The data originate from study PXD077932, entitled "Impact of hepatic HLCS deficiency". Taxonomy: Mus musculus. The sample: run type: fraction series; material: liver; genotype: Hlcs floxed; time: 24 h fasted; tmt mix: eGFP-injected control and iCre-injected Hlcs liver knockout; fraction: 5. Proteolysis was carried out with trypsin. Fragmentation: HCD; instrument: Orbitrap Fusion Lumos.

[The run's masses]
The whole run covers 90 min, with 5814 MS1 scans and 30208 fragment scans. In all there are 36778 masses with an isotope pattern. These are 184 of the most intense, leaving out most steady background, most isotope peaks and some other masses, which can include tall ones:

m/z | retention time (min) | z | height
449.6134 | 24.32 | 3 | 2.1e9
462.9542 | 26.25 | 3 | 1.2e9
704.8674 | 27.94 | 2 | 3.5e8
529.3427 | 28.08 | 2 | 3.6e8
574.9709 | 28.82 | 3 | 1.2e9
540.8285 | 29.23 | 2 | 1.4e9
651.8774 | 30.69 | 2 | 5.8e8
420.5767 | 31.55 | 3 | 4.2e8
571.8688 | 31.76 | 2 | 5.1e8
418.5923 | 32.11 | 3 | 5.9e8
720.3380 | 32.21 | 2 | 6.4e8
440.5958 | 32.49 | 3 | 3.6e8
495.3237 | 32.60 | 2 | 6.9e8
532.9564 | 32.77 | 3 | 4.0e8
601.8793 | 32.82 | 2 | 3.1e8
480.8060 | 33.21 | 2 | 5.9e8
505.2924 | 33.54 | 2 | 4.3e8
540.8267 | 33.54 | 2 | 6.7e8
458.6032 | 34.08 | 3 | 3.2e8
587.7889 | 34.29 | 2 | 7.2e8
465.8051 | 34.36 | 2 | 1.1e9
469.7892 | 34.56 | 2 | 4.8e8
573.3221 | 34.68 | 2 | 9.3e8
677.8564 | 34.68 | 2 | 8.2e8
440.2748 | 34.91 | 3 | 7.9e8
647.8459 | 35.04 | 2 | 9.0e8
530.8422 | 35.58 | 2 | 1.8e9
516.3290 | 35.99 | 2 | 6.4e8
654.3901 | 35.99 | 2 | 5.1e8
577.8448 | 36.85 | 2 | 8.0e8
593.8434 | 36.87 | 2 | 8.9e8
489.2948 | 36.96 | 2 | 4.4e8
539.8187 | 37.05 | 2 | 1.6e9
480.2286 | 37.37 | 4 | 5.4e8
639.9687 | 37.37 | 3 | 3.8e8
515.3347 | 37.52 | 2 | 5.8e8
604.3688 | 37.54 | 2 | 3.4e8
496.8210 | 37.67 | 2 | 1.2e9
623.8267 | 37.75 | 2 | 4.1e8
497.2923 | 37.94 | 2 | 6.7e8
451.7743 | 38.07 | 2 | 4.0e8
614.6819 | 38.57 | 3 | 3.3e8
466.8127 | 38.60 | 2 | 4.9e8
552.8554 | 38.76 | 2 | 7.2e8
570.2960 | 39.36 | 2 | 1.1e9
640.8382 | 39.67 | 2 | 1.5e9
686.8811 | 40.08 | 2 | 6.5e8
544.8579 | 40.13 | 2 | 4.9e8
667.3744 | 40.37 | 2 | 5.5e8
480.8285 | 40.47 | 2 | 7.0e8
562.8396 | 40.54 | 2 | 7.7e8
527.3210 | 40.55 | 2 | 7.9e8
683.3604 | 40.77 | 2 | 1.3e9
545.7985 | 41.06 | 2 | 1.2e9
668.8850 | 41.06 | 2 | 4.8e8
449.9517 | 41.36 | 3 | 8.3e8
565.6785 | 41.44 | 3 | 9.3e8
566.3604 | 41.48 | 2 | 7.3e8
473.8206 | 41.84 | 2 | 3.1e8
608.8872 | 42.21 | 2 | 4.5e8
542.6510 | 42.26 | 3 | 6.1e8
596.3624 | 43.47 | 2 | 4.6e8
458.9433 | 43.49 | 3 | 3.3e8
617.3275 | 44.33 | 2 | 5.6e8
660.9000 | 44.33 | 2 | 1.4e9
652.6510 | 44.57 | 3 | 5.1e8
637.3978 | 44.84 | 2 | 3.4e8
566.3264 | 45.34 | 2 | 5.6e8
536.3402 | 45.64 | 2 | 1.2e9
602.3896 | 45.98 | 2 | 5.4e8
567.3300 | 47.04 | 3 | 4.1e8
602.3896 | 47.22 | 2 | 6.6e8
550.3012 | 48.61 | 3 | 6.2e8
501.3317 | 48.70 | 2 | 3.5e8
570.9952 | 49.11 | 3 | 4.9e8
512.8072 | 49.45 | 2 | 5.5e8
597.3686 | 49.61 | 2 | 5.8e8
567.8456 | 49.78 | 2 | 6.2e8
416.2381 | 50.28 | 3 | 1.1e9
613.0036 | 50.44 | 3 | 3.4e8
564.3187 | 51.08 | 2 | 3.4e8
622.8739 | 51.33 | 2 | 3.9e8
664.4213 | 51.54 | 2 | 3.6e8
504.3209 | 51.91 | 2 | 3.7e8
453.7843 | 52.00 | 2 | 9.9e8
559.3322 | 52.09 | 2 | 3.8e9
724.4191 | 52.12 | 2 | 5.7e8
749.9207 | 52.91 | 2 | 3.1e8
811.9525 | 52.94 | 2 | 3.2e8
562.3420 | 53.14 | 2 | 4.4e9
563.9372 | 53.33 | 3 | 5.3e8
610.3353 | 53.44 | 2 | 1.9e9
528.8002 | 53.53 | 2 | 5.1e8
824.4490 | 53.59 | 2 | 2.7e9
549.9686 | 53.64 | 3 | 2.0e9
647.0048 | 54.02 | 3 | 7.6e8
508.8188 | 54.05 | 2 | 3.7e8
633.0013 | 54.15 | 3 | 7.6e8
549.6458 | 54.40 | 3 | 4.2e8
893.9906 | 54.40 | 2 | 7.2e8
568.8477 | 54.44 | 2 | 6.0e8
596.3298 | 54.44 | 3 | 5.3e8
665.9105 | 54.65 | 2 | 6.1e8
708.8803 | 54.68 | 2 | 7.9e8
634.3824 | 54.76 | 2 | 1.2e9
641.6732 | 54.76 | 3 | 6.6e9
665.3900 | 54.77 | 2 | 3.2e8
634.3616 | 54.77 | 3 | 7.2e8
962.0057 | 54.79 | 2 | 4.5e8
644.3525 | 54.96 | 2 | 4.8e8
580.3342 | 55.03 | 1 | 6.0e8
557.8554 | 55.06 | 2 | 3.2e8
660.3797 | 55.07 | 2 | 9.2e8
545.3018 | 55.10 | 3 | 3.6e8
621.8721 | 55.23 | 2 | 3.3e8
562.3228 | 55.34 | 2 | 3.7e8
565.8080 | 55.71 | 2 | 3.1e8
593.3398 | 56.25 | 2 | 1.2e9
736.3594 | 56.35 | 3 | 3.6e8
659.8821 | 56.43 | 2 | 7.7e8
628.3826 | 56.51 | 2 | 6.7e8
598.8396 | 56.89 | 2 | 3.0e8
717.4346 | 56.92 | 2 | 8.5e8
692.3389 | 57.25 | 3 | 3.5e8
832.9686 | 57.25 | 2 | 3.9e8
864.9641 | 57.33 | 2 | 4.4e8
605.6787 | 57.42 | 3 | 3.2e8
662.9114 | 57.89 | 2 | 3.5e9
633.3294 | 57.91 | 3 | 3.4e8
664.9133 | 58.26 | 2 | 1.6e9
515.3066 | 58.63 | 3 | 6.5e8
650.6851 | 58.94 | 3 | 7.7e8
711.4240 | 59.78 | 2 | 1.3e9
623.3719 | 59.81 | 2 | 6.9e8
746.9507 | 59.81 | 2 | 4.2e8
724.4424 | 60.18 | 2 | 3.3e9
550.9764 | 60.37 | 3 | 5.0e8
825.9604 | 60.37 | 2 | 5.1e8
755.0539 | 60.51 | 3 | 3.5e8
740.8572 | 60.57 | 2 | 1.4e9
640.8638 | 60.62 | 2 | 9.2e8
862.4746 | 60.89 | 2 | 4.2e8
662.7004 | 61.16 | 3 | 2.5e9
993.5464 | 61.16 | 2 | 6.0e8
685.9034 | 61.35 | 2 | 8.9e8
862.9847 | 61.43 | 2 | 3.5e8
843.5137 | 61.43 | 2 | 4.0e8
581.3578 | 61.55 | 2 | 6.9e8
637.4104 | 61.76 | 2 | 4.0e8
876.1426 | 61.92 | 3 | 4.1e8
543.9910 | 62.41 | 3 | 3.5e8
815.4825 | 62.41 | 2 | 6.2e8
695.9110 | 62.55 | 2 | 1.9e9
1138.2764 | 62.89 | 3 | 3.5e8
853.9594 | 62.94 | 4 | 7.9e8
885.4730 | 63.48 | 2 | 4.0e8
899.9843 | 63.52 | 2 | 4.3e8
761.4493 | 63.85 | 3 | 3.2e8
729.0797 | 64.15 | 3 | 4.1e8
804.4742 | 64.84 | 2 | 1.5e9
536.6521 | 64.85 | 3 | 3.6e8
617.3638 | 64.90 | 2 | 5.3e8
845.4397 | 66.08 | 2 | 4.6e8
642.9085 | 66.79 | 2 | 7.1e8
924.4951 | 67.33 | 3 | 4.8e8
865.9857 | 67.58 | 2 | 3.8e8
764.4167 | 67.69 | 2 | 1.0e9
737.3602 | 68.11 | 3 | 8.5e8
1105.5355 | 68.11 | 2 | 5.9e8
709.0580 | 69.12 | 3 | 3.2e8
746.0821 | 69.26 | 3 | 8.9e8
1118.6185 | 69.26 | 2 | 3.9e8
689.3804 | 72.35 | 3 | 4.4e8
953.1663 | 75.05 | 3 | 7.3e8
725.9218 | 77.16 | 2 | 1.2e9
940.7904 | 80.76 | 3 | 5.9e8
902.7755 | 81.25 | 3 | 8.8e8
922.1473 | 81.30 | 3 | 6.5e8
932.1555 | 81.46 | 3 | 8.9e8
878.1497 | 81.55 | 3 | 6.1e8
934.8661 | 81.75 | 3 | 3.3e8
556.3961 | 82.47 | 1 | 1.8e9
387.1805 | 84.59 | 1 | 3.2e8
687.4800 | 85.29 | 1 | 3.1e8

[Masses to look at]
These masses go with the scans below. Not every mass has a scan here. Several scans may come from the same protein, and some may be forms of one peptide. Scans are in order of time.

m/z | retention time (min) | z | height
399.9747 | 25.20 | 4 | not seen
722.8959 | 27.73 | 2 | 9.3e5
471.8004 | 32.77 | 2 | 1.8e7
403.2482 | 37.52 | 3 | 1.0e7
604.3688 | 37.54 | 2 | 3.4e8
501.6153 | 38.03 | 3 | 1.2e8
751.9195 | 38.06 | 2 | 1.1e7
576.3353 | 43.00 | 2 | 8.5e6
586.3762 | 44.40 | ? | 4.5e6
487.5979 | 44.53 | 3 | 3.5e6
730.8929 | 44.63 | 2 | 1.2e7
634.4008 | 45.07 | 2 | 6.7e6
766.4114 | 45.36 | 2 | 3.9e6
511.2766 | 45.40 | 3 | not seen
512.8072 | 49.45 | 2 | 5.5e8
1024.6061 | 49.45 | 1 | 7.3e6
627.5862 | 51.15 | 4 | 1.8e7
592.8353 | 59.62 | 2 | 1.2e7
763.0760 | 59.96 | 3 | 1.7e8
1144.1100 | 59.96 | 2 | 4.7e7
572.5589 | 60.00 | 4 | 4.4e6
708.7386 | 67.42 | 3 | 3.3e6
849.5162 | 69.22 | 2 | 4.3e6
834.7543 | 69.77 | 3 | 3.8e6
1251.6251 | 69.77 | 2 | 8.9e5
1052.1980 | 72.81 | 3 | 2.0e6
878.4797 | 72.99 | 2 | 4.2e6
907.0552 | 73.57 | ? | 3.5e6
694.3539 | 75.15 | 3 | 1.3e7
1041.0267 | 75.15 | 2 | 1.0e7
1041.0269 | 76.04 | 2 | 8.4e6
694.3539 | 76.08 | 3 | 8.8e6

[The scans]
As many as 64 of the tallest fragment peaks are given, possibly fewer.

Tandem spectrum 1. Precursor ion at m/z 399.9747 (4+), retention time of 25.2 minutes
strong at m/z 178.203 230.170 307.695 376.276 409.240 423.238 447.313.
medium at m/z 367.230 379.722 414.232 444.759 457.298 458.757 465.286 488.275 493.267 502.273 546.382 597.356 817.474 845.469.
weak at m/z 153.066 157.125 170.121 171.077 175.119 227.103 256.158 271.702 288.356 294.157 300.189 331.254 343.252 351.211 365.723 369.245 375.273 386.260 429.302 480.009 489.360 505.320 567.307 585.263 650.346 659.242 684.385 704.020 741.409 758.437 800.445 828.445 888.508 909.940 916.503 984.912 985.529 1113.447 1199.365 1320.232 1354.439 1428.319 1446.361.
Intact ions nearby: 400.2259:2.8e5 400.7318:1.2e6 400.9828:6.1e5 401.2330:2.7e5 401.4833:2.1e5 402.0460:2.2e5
Best candidate: [TMT6plex]-RLDSGSASM[Oxidation]AK[TMT6plex]
ID confidence: 0.99
Protein: Long-chain specific acyl-CoA dehydrogenase, mitochondrial (Acadl, P51174)
Assigned peaks: whole tag 230.17; b3^2 307.70; b4^2 351.21; y1 376.28; b5^2 379.72; b6-18^2 414.23; b6^2 423.24; y2-18 429.30; y2 447.31; b7^2 458.76; b8-18^2 493.27; b8^2 502.27; b3-17 597.36; b4-17 684.39; b5-17 741.41; b5 758.44; a6 817.47; b6-17 828.45; b6 845.47; a7 888.51; b7 916.50; b8-18 985.53

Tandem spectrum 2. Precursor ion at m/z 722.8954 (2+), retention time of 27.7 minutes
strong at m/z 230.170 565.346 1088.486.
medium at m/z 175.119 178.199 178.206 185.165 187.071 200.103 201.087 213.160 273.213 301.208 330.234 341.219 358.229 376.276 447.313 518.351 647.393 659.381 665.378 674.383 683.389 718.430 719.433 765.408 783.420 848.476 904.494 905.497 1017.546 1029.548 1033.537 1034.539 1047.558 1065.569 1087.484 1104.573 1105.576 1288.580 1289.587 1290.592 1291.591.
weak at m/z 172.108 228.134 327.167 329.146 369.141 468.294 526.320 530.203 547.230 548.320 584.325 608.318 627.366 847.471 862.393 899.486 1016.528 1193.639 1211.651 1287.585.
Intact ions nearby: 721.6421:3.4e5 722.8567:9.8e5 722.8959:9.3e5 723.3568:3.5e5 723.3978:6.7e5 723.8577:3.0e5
Best candidate: IVQAEGEAEAAK[TMT6plex]
ID confidence: 0.99
Protein: Prohibitin-2 (Phb2, O35129)
Assigned peaks: a2 185.17; b2 213.16; whole tag 230.17; internal-QAE 329.15; b3 341.22; y1 376.28; y2 447.31; y3 518.35; y4 647.39; y5 718.43; y6 847.47; y7 904.49; y8 1033.54; y9 1104.57

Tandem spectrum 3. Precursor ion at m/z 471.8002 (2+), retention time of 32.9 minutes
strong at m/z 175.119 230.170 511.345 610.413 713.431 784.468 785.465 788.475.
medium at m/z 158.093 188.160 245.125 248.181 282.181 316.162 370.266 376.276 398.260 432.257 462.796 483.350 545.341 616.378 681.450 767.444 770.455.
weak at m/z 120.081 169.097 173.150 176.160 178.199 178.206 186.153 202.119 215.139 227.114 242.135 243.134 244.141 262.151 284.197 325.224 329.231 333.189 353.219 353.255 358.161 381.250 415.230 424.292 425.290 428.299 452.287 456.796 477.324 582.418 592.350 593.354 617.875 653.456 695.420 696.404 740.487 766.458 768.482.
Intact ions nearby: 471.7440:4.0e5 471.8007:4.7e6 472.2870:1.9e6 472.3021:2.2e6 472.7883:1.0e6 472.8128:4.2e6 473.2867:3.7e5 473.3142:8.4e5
Best candidate: [TMT6plex]-PALVASR
ID confidence: 0.90
Assigned peaks: y1-17 158.09; y1 175.12; whole tag 230.17; y2-18 244.14; y2-17 245.13; y2 262.15; internal-ALV 284.20; y3-17 316.16; y3 333.19; a2 370.27; b2 398.26; y4-17 415.23; y4 432.26; precursor-18^2 462.80; a3 483.35; b3 511.35; y5 545.34; a4 582.42; b4 610.41; y6 616.38; a5 653.46; b5 681.45; a6 740.49; b6 768.48

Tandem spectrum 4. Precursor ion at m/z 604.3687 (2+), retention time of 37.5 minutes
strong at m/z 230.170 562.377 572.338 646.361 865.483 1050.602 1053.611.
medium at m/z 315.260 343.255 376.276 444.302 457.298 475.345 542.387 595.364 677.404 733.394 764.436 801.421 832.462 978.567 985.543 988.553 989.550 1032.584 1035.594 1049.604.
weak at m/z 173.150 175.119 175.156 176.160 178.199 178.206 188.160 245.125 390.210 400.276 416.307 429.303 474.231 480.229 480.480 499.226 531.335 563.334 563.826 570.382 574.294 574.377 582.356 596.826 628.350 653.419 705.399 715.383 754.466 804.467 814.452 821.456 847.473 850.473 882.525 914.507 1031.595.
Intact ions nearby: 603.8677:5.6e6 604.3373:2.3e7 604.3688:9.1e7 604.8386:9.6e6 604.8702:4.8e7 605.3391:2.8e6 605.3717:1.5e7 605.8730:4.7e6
Best candidate: [TMT6plex]-LTSDSVK[TMT6plex]
ID confidence: 0.99
Protein: Pyruvate carboxylase, mitochondrial (Pc, Q05920)
Assigned peaks: whole tag 230.17; a1 315.26; b1 343.26; y1 376.28; a2 416.31; b2 444.30; y2 475.35; b3 531.34; y3 562.38; precursor-18^2 595.36; b4-18 628.35; b4 646.36; y4 677.40; a5 705.40; b5-18 715.38; b5 733.39; y5 764.44; a6 804.47; b6-18 814.45; b6 832.46; y6-18 847.47; y6 865.48

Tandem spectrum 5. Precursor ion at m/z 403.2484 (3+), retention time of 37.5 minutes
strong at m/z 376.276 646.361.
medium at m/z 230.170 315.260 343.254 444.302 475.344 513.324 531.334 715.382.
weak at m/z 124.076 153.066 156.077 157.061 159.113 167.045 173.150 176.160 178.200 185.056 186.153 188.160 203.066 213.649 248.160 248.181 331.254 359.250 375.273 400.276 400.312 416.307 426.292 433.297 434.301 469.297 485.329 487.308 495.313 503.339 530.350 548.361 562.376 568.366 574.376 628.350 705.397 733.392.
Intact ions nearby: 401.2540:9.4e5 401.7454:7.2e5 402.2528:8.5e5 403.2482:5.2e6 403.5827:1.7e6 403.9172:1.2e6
Same neutral mass as scan 4, in a different charge state and at about the same time. Shared peaks include that scan's b1, b2, b3, b4, b5, y1, y2 and y3.
Best candidate: [TMT6plex]-LTSDSVK[TMT6plex]
ID confidence: 0.99
Protein: Pyruvate carboxylase, mitochondrial (Pc, Q05920)
Assigned peaks: internal-SD-18 185.06; internal-SD 203.07; whole tag 230.17; a1 315.26; b1 343.25; y1-17 359.25; y1 376.28; a2 416.31; b2-18 426.29; b2 444.30; y2 475.34; a3 503.34; b3-18 513.32; b3 531.33; y3 562.38; b4-18 628.35; b4 646.36; a5 705.40; b5-18 715.38; b5 733.39

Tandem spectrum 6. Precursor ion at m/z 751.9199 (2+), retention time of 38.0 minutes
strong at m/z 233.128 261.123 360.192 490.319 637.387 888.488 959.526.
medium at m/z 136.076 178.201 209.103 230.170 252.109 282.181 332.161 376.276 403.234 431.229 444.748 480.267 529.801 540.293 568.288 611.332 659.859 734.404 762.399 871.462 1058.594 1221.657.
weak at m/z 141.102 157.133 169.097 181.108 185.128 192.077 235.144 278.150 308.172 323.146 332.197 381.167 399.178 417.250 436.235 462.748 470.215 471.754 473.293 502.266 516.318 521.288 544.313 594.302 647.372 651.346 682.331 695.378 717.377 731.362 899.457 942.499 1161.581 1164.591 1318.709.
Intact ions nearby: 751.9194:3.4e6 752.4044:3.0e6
Best candidate: IAPYVAHNFNK[TMT6plex]
ID confidence: 0.99
Protein: Pyruvate carboxylase, mitochondrial (Pc, Q05920)
Assigned peaks: Y immonium 136.08; internal-AP-28 141.10; a2 157.13; internal-AP 169.10; internal-AH-28 181.11; b2 185.13; internal-AH 209.10; whole tag 230.17; internal-PY-28 233.13; internal-HN 252.11; internal-PY 261.12; b3 282.18; internal-VAH 308.17; internal-AHN 323.15; internal-APY 332.16; internal-PYV 360.19; y1 376.28; internal-HNF 399.18; internal-APYV 431.23; y5-17^2 436.24; y5^2 444.75; internal-AHNF 470.22; y6-17^2 471.75; y2-17 473.29; y6^2 480.27; y2 490.32; a5 516.32; y7-17^2 521.29; y7^2 529.80; b5 544.31; internal-PYVAH 568.29; y8^2 611.33; y3 637.39; y9-17^2 651.35; y9^2 659.86; internal-PYVAHN 682.33; y10^2 695.38; b7-18 734.40; y5-17 871.46; y5 888.49; y6-17 942.50; y6 959.53; y7 1058.59; y8 1221.66; y9 1318.71

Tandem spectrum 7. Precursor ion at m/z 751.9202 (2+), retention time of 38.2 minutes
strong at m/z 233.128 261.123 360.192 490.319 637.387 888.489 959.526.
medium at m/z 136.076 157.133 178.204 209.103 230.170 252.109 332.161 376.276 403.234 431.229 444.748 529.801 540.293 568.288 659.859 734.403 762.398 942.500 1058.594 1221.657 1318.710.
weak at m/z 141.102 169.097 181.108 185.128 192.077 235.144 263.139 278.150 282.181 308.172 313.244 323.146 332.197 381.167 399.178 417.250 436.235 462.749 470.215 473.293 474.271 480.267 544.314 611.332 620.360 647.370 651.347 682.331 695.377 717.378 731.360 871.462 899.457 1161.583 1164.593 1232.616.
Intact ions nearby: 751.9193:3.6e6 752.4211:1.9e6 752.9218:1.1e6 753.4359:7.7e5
The same precursor as scan 6 and at about the same time. The peaks in common include scan 6's y6^2, y7, y7^2, y8, y8^2, y9, y9^2 and y10^2.
Best candidate: IAPYVAHNFNK[TMT6plex]
ID confidence: 0.99
Protein: Pyruvate carboxylase, mitochondrial (Pc, Q05920)
Assigned peaks: Y immonium 136.08; internal-AP-28 141.10; a2 157.13; internal-AP 169.10; internal-AH-28 181.11; b2 185.13; internal-AH 209.10; whole tag 230.17; internal-PY-28 233.13; internal-YV-28 235.14; internal-HN 252.11; internal-PY 261.12; internal-YV 263.14; b3 282.18; internal-VAH 308.17; internal-AHN 323.15; internal-APY 332.16; internal-PYV 360.19; y1 376.28; internal-HNF 399.18; internal-APYV 431.23; y5-17^2 436.24; y5^2 444.75; internal-AHNF 470.22; y2-17 473.29; y6^2 480.27; y2 490.32; y7^2 529.80; b5 544.31; internal-PYVAH 568.29; y8^2 611.33; y3-17 620.36; y3 637.39; y9-17^2 651.35; y9^2 659.86; internal-PYVAHN 682.33; y10^2 695.38; b7-18 734.40; y5-17 871.46; y5 888.49; y6-17 942.50; y6 959.53; y7 1058.59; y8 1221.66; y9 1318.71

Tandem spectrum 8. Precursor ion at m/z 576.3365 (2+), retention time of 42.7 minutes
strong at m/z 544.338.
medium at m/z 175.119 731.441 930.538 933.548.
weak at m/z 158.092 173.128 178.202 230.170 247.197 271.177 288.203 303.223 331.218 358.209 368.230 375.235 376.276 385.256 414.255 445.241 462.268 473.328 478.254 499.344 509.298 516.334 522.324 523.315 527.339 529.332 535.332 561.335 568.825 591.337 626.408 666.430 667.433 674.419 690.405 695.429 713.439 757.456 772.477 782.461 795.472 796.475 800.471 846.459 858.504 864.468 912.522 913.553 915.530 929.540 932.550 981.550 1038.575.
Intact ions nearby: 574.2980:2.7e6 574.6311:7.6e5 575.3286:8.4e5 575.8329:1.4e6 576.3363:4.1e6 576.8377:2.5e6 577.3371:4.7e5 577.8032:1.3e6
Best candidate: [TMT6plex]-TM[Oxidation]LVSSLR
ID confidence: 0.90
Protein: Pyruvate carboxylase, mitochondrial (Pc, Q05920)
Assigned peaks: y1-17 158.09; y1 175.12; whole tag 230.17; y2-17 271.18; y2 288.20; a1 303.22; b1 331.22; y3-17 358.21; y3 375.24; b2-64 414.26; y4-17 445.24; y4 462.27; b2 478.25; b3-64 527.34; precursor-64^2 544.34; y5 561.34; b3 591.34; b4-64 626.41; y6 674.42; b4 690.41; b5-64 713.44; y7-64 757.46; b6-64 800.47; b6-18 846.46; b6 864.47; b7-64 913.55

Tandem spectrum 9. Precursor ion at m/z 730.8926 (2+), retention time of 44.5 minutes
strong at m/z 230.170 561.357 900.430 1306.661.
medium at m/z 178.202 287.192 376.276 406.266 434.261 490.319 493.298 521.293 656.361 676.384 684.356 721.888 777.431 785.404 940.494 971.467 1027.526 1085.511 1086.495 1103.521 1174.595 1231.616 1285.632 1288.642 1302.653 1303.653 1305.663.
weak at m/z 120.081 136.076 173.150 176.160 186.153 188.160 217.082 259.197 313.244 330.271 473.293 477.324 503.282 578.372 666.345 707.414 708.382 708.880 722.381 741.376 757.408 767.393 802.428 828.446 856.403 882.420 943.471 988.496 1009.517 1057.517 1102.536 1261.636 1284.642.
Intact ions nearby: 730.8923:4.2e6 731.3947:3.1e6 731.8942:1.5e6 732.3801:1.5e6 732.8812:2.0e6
Best candidate: [TMT6plex]-GFSYTDANK[TMT6plex]
ID confidence: 0.99
Protein: Cytochrome c, somatic (Cycs, P62897) (or a close relative)
Assigned peaks: F immonium 120.08; Y immonium 136.08; internal-TD 217.08; whole tag 230.17; a1 259.20; b1 287.19; y1 376.28; a2 406.27; b2 434.26; y2-17 473.29; y2 490.32; a3 493.30; b3-18 503.28; b3 521.29; y3 561.36; a4 656.36; b4-18 666.35; y4 676.38; b4 684.36; precursor-18^2 721.89; precursor-17^2 722.38; a5 757.41; b5-18 767.39; y5 777.43; b5 785.40; b6-18 882.42; b6 900.43; y6 940.49; a7 943.47; b7 971.47; y7-18 1009.52; y7 1027.53; a8 1057.52; b8 1085.51; y8 1174.60

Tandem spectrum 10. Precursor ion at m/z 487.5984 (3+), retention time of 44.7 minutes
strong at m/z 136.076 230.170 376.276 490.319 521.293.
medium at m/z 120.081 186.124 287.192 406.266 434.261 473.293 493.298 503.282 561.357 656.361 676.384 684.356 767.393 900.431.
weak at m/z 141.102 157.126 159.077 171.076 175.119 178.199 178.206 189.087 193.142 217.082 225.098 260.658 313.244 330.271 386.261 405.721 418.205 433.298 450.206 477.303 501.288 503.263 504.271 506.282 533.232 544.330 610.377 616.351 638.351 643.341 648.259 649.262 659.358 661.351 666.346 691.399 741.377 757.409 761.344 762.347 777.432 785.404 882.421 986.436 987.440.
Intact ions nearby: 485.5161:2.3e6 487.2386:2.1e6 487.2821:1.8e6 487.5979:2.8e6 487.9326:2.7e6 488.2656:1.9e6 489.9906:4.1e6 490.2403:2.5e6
Same neutral mass as scan 9, at another charge and at about the same time. Recurring here: scan 9's b4, b5, b6, y1, y2, y3, y4 and y5.
Best candidate: [TMT6plex]-GFSYTDANK[TMT6plex]
ID confidence: 0.99
Protein: Cytochrome c, somatic (Cycs, P62897) (or a close relative)
Assigned peaks: F immonium 120.08; Y immonium 136.08; internal-TD-28 189.09; internal-TD 217.08; whole tag 230.17; b1 287.19; y1 376.28; a2 406.27; b2 434.26; y2-17 473.29; y2 490.32; a3 493.30; b3-18 503.28; b3 521.29; y3-17 544.33; y3 561.36; a4 656.36; y4-17 659.36; b4-18 666.35; y4 676.38; b4 684.36; a5 757.41; b5-18 767.39; y5 777.43; b5 785.40; b6-18 882.42; b6 900.43

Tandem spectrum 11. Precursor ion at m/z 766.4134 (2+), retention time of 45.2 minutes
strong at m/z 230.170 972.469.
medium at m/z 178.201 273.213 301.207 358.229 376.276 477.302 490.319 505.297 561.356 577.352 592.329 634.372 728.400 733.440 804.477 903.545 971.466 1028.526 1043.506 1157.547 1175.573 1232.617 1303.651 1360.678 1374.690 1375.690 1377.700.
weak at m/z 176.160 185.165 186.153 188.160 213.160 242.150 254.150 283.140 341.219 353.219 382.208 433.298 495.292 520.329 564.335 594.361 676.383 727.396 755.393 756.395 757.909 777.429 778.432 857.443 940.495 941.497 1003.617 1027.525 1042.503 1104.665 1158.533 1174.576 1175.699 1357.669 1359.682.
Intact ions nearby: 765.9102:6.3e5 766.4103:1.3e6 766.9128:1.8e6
Against scan 10, this peptide measures about 71.04 Da heavier. Recurring here: that scan's y1, y2, y3, y4 and y5. Moved by the same mass: that scan's b1 to 358.23 (b2 here), b2 to 505.30 (b3 here), b3 to 592.33 (b4 here), b4 to 755.39 (b5 here), b6 to 971.47 (b7 here).
Best candidate: [TMT6plex]-AGFSYTDANK[TMT6plex]
ID confidence: 0.99
Protein: Cytochrome c, somatic (Cycs, P62897)
Assigned peaks: whole tag 230.17; a1 273.21; b1 301.21; b2 358.23; y1 376.28; a3 477.30; y2 490.32; b3 505.30; y3 561.36; a4 564.34; b4 592.33; y4 676.38; a5 727.40; b5 755.39; y5 777.43; y5 13C 778.43; y6 940.50; b7 971.47; y7 1027.53; b8 1042.50

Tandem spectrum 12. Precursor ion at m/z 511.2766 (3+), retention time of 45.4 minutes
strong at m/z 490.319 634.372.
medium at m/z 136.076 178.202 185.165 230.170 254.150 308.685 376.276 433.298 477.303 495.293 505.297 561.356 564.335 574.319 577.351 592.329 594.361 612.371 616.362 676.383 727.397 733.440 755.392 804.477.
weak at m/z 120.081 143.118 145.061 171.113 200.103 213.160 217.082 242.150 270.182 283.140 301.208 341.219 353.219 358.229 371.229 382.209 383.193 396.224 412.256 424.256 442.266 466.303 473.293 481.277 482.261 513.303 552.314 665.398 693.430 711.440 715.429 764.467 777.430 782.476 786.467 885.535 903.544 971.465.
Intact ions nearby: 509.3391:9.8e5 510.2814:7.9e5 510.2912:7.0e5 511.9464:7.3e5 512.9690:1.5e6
Same neutral mass as scan 11, at another charge and at about the same time. The peaks in common include scan 11's b4, b5, b7, y1, y2, y3, y4 and y5.
Best candidate: [TMT6plex]-AGFSYTDANK[TMT6plex]
ID confidence: 0.99
Protein: Cytochrome c, somatic (Cycs, P62897)
Assigned peaks: F immonium 120.08; Y immonium 136.08; whole tag 230.17; b1 301.21; b2 358.23; y1 376.28; y2-17 473.29; a3 477.30; y2 490.32; b3 505.30; y3 561.36; a4 564.34; b4-18 574.32; b4 592.33; y4 676.38; a5 727.40; b5 755.39; y5 777.43; b7 971.47

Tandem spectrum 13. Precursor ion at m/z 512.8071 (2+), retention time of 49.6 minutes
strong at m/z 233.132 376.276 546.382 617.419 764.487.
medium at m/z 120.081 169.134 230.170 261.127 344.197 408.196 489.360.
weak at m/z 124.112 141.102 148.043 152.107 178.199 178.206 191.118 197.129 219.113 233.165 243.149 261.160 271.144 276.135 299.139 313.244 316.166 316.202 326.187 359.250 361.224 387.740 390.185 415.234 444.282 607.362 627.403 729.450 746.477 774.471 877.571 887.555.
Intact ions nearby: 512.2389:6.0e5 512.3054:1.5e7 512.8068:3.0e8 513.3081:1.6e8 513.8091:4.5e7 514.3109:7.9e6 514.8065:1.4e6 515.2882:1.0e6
Best candidate: M[Oxidation]IFAGIK[TMT6plex]
ID confidence: 0.99
Protein: Cytochrome c, somatic (Cycs, P62897) (or a close relative)
Assigned peaks: F immonium 120.08; internal-FA-28 191.12; b2-64 197.13; internal-FA 219.11; whole tag 230.17; a2 233.13; internal-IF-28 233.17; b2 261.13; internal-IF 261.16; internal-FAG 276.14; b3-64 344.20; y1-17 359.25; y1 376.28; b3-18 390.19; b3 408.20; b4-64 415.23; y2 489.36; y3 546.38; y4 617.42; y5 764.49; y6 877.57

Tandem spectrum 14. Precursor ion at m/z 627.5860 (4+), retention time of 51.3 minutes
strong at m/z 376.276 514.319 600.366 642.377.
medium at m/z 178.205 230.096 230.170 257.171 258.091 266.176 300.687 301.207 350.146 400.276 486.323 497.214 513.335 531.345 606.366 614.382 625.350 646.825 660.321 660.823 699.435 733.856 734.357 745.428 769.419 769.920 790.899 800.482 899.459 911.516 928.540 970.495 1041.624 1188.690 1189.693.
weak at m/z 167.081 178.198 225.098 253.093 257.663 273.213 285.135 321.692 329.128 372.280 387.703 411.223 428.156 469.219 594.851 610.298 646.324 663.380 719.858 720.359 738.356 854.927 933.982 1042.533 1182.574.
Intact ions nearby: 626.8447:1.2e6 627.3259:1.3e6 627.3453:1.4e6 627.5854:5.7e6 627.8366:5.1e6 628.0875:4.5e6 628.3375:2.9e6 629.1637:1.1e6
Best candidate: [TMT6plex]-AVNQPC[Carbamidomethyl]APDHFIQTVSHK[TMT6plex]
ID confidence: 0.99
Protein: von Willebrand factor A domain-containing protein 8 (Vwa8, Q8CC88)
Assigned peaks: internal-SH 225.10; internal-PC[Carbamidomethyl]-28 230.10; whole tag 230.17; internal-DH 253.09; y2^2 257.17; internal-PC[Carbamidomethyl] 258.09; a1 273.21; internal-HF 285.14; y3^2 300.69; b1 301.21; internal-PC[Carbamidomethyl]A 329.13; internal-PDH 350.15; a2 372.28; y1 376.28; b2 400.28; a3 486.32; internal-PDHF 497.21; y2 513.34; b3 514.32; y8^2 594.85; y3 600.37; internal-PDHFI 610.30; a4 614.38; b4-17 625.35; b4 642.38; b10^2 660.32; b10^2 13C 660.82; y9^2 663.38; y4 699.44; b11^2 733.86; b11^2 13C 734.36; internal-PDHFIQ 738.36; y11^2 769.42; y11^2 13C 769.92; y5 800.48; b6 899.46; y6-17 911.52; y6 928.54; b7 970.50; y7 1041.62; b9 1182.57; y8 1188.69; y8 13C 1189.69

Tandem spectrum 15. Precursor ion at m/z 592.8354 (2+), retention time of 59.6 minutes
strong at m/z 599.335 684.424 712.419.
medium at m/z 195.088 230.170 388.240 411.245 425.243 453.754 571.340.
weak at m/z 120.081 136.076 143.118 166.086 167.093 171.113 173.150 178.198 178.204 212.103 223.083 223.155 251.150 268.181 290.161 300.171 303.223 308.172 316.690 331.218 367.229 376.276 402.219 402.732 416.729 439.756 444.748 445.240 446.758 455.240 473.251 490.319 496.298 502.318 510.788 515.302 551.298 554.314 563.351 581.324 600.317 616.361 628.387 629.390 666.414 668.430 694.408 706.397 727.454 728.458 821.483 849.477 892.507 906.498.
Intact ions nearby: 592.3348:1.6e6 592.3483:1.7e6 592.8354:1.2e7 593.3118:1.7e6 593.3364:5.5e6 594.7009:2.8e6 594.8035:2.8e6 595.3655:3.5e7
Best candidate: [TMT6plex]-TGPNLHGLF
ID confidence: 0.99
Protein: Cytochrome c, somatic (Cycs, P62897)
Assigned peaks: F immonium 120.08; internal-GL-28 143.12; y1 166.09; internal-HG-28 167.09; internal-GL 171.11; internal-HG 195.09; internal-PN 212.10; internal-LH-28 223.16; whole tag 230.17; internal-LH 251.15; a1 303.22; internal-LHG 308.17; b1 331.22; b2 388.24; b6-17^2 416.73; b6^2 425.24; b7-18^2 444.75; b7-17^2 445.24; b7^2 453.75; y4-18 455.24; y4 473.25; a4 571.34; b4-18 581.32; b4 599.34; a5 684.42; b5-18 694.41; b5 712.42; a6 821.48; b6 849.48; b7 906.50

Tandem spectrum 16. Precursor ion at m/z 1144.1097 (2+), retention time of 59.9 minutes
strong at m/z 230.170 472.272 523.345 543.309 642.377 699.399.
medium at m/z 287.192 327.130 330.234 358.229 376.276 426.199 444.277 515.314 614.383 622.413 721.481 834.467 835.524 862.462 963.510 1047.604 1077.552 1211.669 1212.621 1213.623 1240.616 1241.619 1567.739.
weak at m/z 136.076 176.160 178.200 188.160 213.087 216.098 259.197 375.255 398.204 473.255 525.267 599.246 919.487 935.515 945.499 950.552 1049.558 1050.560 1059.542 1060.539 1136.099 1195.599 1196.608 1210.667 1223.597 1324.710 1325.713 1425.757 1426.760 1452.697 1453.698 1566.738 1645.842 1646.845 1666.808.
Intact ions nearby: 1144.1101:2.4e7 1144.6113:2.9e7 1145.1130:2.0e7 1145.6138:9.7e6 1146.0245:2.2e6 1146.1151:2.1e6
Best candidate: [TMT6plex]-GANAVGYTNYPDNVVFK[TMT6plex]
ID confidence: 0.99
Protein: Pyruvate carboxylase, mitochondrial (Pc, Q05920)
Assigned peaks: Y immonium 136.08; internal-PD 213.09; internal-TN 216.10; whole tag 230.17; a1 259.20; b1 287.19; internal-PDN 327.13; a2 330.23; b2 358.23; y1 376.28; internal-PDNV 426.20; a3 444.28; b3 472.27; a4 515.31; y2 523.35; internal-PDNVV 525.27; b4 543.31; a5 614.38; y3 622.41; b5 642.38; b6 699.40; y4 721.48; a7 834.47; y5 835.52; b7 862.46; a8 935.52; b8-18 945.50; y6 950.55; b8 963.51; y7 1047.60; a9 1049.56; a9 13C 1050.56; b9-18 1059.54; b9-18 13C 1060.54; b9 1077.55; y8 1210.67; y8 13C 1211.67; a10 1212.62; a10 13C 1213.62; b10-17 1223.60; b10 1240.62; b10 13C 1241.62; y9 1324.71; y9 13C 1325.71; y10 1425.76; b12 1452.70; b13 1566.74; y12 1645.84

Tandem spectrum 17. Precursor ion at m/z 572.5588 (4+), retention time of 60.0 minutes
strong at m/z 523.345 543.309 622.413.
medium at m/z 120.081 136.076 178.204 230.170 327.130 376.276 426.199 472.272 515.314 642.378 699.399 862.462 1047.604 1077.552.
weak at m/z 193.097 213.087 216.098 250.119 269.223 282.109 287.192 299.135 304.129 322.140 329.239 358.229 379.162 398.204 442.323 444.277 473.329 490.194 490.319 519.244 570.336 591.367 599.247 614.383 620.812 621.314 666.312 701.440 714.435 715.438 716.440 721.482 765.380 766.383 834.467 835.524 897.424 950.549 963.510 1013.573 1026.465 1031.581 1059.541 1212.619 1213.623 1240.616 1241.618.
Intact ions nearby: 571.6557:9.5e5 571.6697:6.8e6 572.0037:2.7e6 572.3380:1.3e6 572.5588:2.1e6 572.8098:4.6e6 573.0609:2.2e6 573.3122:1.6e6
The same neutral mass as scan 16, in a different charge state and at about the same time. Shared peaks include scan 16's b10, y1, y2, y3, y4, y5, y6 and y7.
Best candidate: [TMT6plex]-GANAVGYTNYPDNVVFK[TMT6plex]
ID confidence: 0.99
Protein: Pyruvate carboxylase, mitochondrial (Pc, Q05920)
Assigned peaks: F immonium 120.08; Y immonium 136.08; internal-PD 213.09; internal-TN 216.10; whole tag 230.17; b1 287.19; internal-GYT-18 304.13; internal-GYT 322.14; internal-PDN 327.13; b2 358.23; y1 376.28; internal-YTN 379.16; internal-PDNV 426.20; a3 444.28; b3 472.27; internal-NYPD 490.19; a4 515.31; y2 523.35; b4 543.31; a5 614.38; y3 622.41; b5 642.38; b6 699.40; y4 721.48; a7 834.47; y5 835.52; b7 862.46; y6 950.55; b8 963.51; y7 1047.60; b9-18 1059.54; b9 1077.55; a10 1212.62; a10 13C 1213.62; b10 1240.62; b10 13C 1241.62

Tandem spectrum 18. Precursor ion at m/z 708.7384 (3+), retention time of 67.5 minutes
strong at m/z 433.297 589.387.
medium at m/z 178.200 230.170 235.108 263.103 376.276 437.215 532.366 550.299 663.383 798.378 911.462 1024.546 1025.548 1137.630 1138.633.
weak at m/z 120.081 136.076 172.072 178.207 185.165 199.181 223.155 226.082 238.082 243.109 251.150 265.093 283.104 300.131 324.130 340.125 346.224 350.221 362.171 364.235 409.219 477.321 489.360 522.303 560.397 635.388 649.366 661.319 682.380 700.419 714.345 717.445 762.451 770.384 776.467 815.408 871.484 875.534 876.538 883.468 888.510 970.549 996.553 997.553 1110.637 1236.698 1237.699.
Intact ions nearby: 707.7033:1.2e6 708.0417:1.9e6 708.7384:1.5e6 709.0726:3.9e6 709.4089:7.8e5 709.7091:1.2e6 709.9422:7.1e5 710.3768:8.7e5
Best candidate: DFVLGEHLLLVGNQGVGK[TMT6plex]
ID confidence: 0.99
Protein: von Willebrand factor A domain-containing protein 8 (Vwa8, Q8CC88)
Assigned peaks: F immonium 120.08; internal-GN 172.07; internal-HL-28 223.16; whole tag 230.17; a2 235.11; internal-NQ 243.11; internal-HL 251.15; b2 263.10; internal-GNQ 300.13; internal-GEH 324.13; b3 362.17; internal-HLL 364.24; y1 376.28; y2 433.30; internal-LGEH 437.22; internal-HLLL 477.32; y3 532.37; y4 589.39; b6 661.32; y5-17 700.42; y5 717.45; a7 770.38; b7 798.38; y7-17 871.48; a8 883.47; y7 888.51; b8 911.46; y8-17 970.55; a9 996.55; a9 13C 997.55; b9 1024.55; b9 13C 1025.55; b10 1137.63; b11 1236.70; b11 13C 1237.70

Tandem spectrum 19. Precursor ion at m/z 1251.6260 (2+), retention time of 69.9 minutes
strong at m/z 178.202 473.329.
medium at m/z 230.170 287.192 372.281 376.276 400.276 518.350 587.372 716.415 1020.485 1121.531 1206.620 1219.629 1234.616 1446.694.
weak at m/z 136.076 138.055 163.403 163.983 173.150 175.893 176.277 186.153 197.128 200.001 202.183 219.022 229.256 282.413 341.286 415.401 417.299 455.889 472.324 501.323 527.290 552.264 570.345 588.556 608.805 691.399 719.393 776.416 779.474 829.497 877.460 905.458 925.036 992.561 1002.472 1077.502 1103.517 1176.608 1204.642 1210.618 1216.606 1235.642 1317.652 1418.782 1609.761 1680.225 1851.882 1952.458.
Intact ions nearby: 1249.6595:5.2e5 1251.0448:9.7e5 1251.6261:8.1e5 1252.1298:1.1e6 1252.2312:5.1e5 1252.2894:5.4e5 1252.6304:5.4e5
Best candidate: [TMT6plex]-GITW[Dioxidation]GEDTLM[Oxidation]EYLENPK[TMT6plex]
ID confidence: 0.90
Protein: Cytochrome c, somatic (Cycs, P62897)
Assigned peaks: Y immonium 136.08; whole tag 230.17; b1 287.19; a2 372.28; y1 376.28; b2 400.28; y2 473.33; b3 501.32; y3-17 570.35; y3 587.37; a4 691.40; y4 716.42; b4 719.39; b5 776.42; y5 829.50; a6 877.46; b6 905.46; y6 992.56; b7-18 1002.47; b7 1020.49; b8-18 1103.52; b8 1121.53; y8-64 1204.64; a9 1206.62; b9-18 1216.61; precursor-64^2 1219.63; b9 1234.62; b10-64 1317.65; y10-64 1418.78; b11-64 1446.69; b12-64 1609.76; b14-64 1851.88

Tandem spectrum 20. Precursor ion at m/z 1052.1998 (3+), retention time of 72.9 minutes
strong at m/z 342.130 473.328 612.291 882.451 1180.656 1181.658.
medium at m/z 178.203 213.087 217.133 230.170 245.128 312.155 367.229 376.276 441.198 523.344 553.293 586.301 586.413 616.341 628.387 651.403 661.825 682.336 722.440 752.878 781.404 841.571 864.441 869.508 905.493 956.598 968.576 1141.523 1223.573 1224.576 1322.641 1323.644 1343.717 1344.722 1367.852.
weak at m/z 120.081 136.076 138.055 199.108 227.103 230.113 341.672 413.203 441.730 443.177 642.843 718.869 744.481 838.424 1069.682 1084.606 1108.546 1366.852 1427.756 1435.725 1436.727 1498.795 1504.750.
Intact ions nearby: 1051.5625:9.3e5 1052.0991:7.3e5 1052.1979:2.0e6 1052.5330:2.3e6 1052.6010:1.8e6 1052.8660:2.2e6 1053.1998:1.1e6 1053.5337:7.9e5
Best candidate: [TMT6plex]-HGEEVTPEDVLSAAM[Oxidation]YPDVFAQFK[TMT6plex]
ID confidence: 0.99
Protein: Pyruvate carboxylase, mitochondrial (Pc, Q05920)
Assigned peaks: F immonium 120.08; Y immonium 136.08; internal-TP 199.11; internal-PD 213.09; internal-PE 227.10; internal-SAA 230.11; whole tag 230.17; internal-PDV 312.16; b4^2 341.67; internal-PED 342.13; b1 367.23; y1 376.28; internal-PEDV 441.20; b6^2 441.73; internal-TPED 443.18; y2 523.34; b3 553.29; b9^2 612.29; y3 651.40; b10^2 661.83; b4 682.34; y4 722.44; b12-18^2 752.88; b5 781.40; b6-18 864.44; y5 869.51; b6 882.45; y6 968.58; b8 1108.55; y8 1180.66; y8 13C 1181.66; b9 1223.57; b9 13C 1224.58; b10 1322.64; b10 13C 1323.64; y9 1343.72; y9 13C 1344.72; b11 1435.73; b11 13C 1436.73; b12-18 1504.75

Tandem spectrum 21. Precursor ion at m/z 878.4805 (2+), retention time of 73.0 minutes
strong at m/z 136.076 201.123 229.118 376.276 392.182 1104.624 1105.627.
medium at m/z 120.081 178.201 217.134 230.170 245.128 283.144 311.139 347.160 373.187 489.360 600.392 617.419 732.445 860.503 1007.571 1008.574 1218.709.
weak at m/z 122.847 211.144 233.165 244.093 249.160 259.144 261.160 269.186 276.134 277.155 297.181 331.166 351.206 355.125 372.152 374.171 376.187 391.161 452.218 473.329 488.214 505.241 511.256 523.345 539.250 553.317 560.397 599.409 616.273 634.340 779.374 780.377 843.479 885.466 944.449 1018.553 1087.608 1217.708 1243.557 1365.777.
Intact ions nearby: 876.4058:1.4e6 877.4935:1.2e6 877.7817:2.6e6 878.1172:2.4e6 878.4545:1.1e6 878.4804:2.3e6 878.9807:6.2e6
Best candidate: DIYFLPFQDQLK[TMT6plex]
ID confidence: 0.99
Protein: von Willebrand factor A domain-containing protein 8 (Vwa8, Q8CC88)
Assigned peaks: F immonium 120.08; Y immonium 136.08; a2 201.12; internal-LP 211.14; internal-PF-28 217.13; b2 229.12; whole tag 230.17; internal-FL-28 233.17; internal-QD 244.09; internal-PF 245.13; internal-IY-28 249.16; internal-FL 261.16; internal-FQ 276.13; internal-IY 277.16; internal-YF-28 283.14; internal-YF 311.14; internal-QDQ 372.15; internal-PFQ 373.19; b3-18 374.17; y1 376.28; internal-FQD 391.16; b3 392.18; internal-PFQD 488.21; y2 489.36; a4 511.26; b4 539.25; y3-18 599.41; y3-17 600.39; internal-PFQDQ 616.27; y3 617.42; y4 732.45; y5-17 843.48; y5 860.50; y6 1007.57; y6 13C 1008.57; y7-17 1087.61; y7 1104.62; y8 1217.71

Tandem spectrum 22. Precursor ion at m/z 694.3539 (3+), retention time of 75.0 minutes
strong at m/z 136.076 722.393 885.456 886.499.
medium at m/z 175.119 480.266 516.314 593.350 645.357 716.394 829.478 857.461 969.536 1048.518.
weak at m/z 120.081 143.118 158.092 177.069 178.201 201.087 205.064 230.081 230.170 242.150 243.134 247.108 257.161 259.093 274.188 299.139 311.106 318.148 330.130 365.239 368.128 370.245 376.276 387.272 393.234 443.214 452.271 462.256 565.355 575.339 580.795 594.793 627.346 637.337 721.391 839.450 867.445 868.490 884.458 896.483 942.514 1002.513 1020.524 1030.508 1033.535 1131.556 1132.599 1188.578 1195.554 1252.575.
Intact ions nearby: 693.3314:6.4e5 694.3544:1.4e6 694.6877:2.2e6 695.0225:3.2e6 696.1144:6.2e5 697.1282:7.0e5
Best candidate: [TMT6plex]-YSLEYYM[Oxidation]GLAEELVR
ID confidence: 0.99
Protein: Pyruvate carboxylase, mitochondrial (Pc, Q05920)
Assigned peaks: Y immonium 136.08; y1-17 158.09; y1 175.12; internal-M[Oxidation]G-28 177.07; internal-AE 201.09; internal-M[Oxidation]G 205.06; whole tag 230.17; internal-GLA 242.15; internal-LE 243.13; y2-17 257.16; internal-EE 259.09; y2 274.19; internal-YM[Oxidation] 311.11; internal-M[Oxidation]GL 318.15; internal-AEE 330.13; a1 365.24; internal-YM[Oxidation]G 368.13; y3-17 370.25; y3 387.27; b1 393.23; internal-LAEE 443.21; a2 452.27; b2-18 462.26; b2 480.27; y4 516.31; a3 565.36; b3-18 575.34; b3 593.35; y5-18 627.35; y5 645.36; y6 716.39; b4 722.39; y7 829.48; a5 857.46; b5-18 867.45; y8-18 868.49; b5 885.46; y8 886.50; y9-64 969.54; a6 1020.52; b6-18 1030.51; y9 1033.54; b6 1048.52; b7-64 1131.56; y10-64 1132.60; b8-64 1188.58; b7 1195.55; b8 1252.58

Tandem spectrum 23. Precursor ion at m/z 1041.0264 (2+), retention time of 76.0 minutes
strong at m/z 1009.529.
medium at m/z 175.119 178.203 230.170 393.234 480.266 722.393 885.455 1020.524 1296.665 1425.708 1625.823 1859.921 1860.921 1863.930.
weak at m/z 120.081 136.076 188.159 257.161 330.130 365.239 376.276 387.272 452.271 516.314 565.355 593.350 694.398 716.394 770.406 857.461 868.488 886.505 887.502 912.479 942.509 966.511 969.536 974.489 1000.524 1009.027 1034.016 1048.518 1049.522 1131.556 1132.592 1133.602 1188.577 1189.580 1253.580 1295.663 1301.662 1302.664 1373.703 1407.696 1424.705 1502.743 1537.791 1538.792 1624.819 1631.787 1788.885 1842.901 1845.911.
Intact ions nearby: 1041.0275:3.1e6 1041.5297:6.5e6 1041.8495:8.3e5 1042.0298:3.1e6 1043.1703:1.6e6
The same neutral mass as scan 22, at another charge. Shared peaks include that scan's b4, b5, b6, y1, y3, y4, y6 and y8.
Best candidate: [TMT6plex]-YSLEYYM[Oxidation]GLAEELVR
ID confidence: 0.99
Protein: Pyruvate carboxylase, mitochondrial (Pc, Q05920)
Assigned peaks: Y immonium 136.08; y1 175.12; whole tag 230.17; y2-17 257.16; internal-AEE 330.13; a1 365.24; y3 387.27; b1 393.23; a2 452.27; b2 480.27; y4 516.31; a3 565.36; b3 593.35; a4 694.40; y6 716.39; b4 722.39; a5 857.46; y8-18 868.49; b5 885.46; y8 886.51; y9-64 969.54; precursor-64^2 1009.03; a6 1020.52; b6 1048.52; b6 13C 1049.52; b7-64 1131.56; b8-64 1188.58; b8-64 13C 1189.58; y11-64 1295.66; y11-64 13C 1296.67; b9-64 1301.66; y12-64 1424.71; y13-64 1537.79; y14-64 1624.82

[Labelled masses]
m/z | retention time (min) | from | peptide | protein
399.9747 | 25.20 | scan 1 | [TMT6plex]-RLDSGSASM[Oxidation]AK[TMT6plex] | Acadl
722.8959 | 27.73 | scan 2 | IVQAEGEAEAAK[TMT6plex] | Phb2
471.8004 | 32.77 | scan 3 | [TMT6plex]-PALVASR | -
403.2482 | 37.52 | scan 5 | [TMT6plex]-LTSDSVK[TMT6plex] | Pc
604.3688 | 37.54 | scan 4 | [TMT6plex]-LTSDSVK[TMT6plex] | Pc
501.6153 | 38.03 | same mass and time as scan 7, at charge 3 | IAPYVAHNFNK[TMT6plex] | Pc
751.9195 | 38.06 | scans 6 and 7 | IAPYVAHNFNK[TMT6plex] | Pc
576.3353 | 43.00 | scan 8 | [TMT6plex]-TM[Oxidation]LVSSLR | Pc
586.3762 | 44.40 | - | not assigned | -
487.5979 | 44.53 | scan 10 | [TMT6plex]-GFSYTDANK[TMT6plex] | Cycs (or a close relative)
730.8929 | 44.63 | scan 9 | [TMT6plex]-GFSYTDANK[TMT6plex] | Cycs (or a close relative)
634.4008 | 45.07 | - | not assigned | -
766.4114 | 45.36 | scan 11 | [TMT6plex]-AGFSYTDANK[TMT6plex] | Cycs
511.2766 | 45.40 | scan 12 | [TMT6plex]-AGFSYTDANK[TMT6plex] | Cycs
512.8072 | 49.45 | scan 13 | M[Oxidation]IFAGIK[TMT6plex] | Cycs (or a close relative)
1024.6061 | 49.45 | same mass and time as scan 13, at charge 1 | M[Oxidation]IFAGIK[TMT6plex] | Cycs (or a close relative)
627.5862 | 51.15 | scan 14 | [TMT6plex]-AVNQPC[Carbamidomethyl]APDHFIQTVSHK[TMT6plex] | Vwa8
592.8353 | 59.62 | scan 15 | [TMT6plex]-TGPNLHGLF | Cycs
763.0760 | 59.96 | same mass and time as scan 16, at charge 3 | [TMT6plex]-GANAVGYTNYPDNVVFK[TMT6plex] | Pc
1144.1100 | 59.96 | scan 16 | [TMT6plex]-GANAVGYTNYPDNVVFK[TMT6plex] | Pc
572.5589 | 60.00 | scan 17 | [TMT6plex]-GANAVGYTNYPDNVVFK[TMT6plex] | Pc
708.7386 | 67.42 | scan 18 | DFVLGEHLLLVGNQGVGK[TMT6plex] | Vwa8
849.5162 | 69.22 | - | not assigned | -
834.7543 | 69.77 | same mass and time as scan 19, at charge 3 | [TMT6plex]-GITW[Dioxidation]GEDTLM[Oxidation]EYLENPK[TMT6plex] | Cycs
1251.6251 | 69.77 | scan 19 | [TMT6plex]-GITW[Dioxidation]GEDTLM[Oxidation]EYLENPK[TMT6plex] | Cycs
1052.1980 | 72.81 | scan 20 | [TMT6plex]-HGEEVTPEDVLSAAM[Oxidation]YPDVFAQFK[TMT6plex] | Pc
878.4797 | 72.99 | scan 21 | DIYFLPFQDQLK[TMT6plex] | Vwa8
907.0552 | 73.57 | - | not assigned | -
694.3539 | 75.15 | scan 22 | [TMT6plex]-YSLEYYM[Oxidation]GLAEELVR | Pc
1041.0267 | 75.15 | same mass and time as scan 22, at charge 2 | [TMT6plex]-YSLEYYM[Oxidation]GLAEELVR | Pc
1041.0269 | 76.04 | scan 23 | [TMT6plex]-YSLEYYM[Oxidation]GLAEELVR | Pc
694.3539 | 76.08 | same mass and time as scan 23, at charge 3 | [TMT6plex]-YSLEYYM[Oxidation]GLAEELVR | Pc

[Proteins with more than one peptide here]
- Scans 4, 5, 6, 7, 8, 16, 17, 20, 22 and 23: 6 peptides of Pyruvate carboxylase, mitochondrial (Pc, Q05920). These scans cover residues 291-297, 590-600, 645-661, 718-732, 753-760 and 998-1021 of its 1178 residues.
- Scans 9, 10, 11, 12, 13, 15 and 19: 5 peptides of Cytochrome c, somatic (Cycs, P62897). These scans cover residues 29-37, 45-54, 57-73 and 81-87 of its 105 residues. 2 of the peptides could also come from a close relative.
- Scans 14, 18 and 21: 3 peptides of von Willebrand factor A domain-containing protein 8 (Vwa8, Q8CC88). These scans cover residues 264-275, 410-427 and 769-786 of its 1905 residues.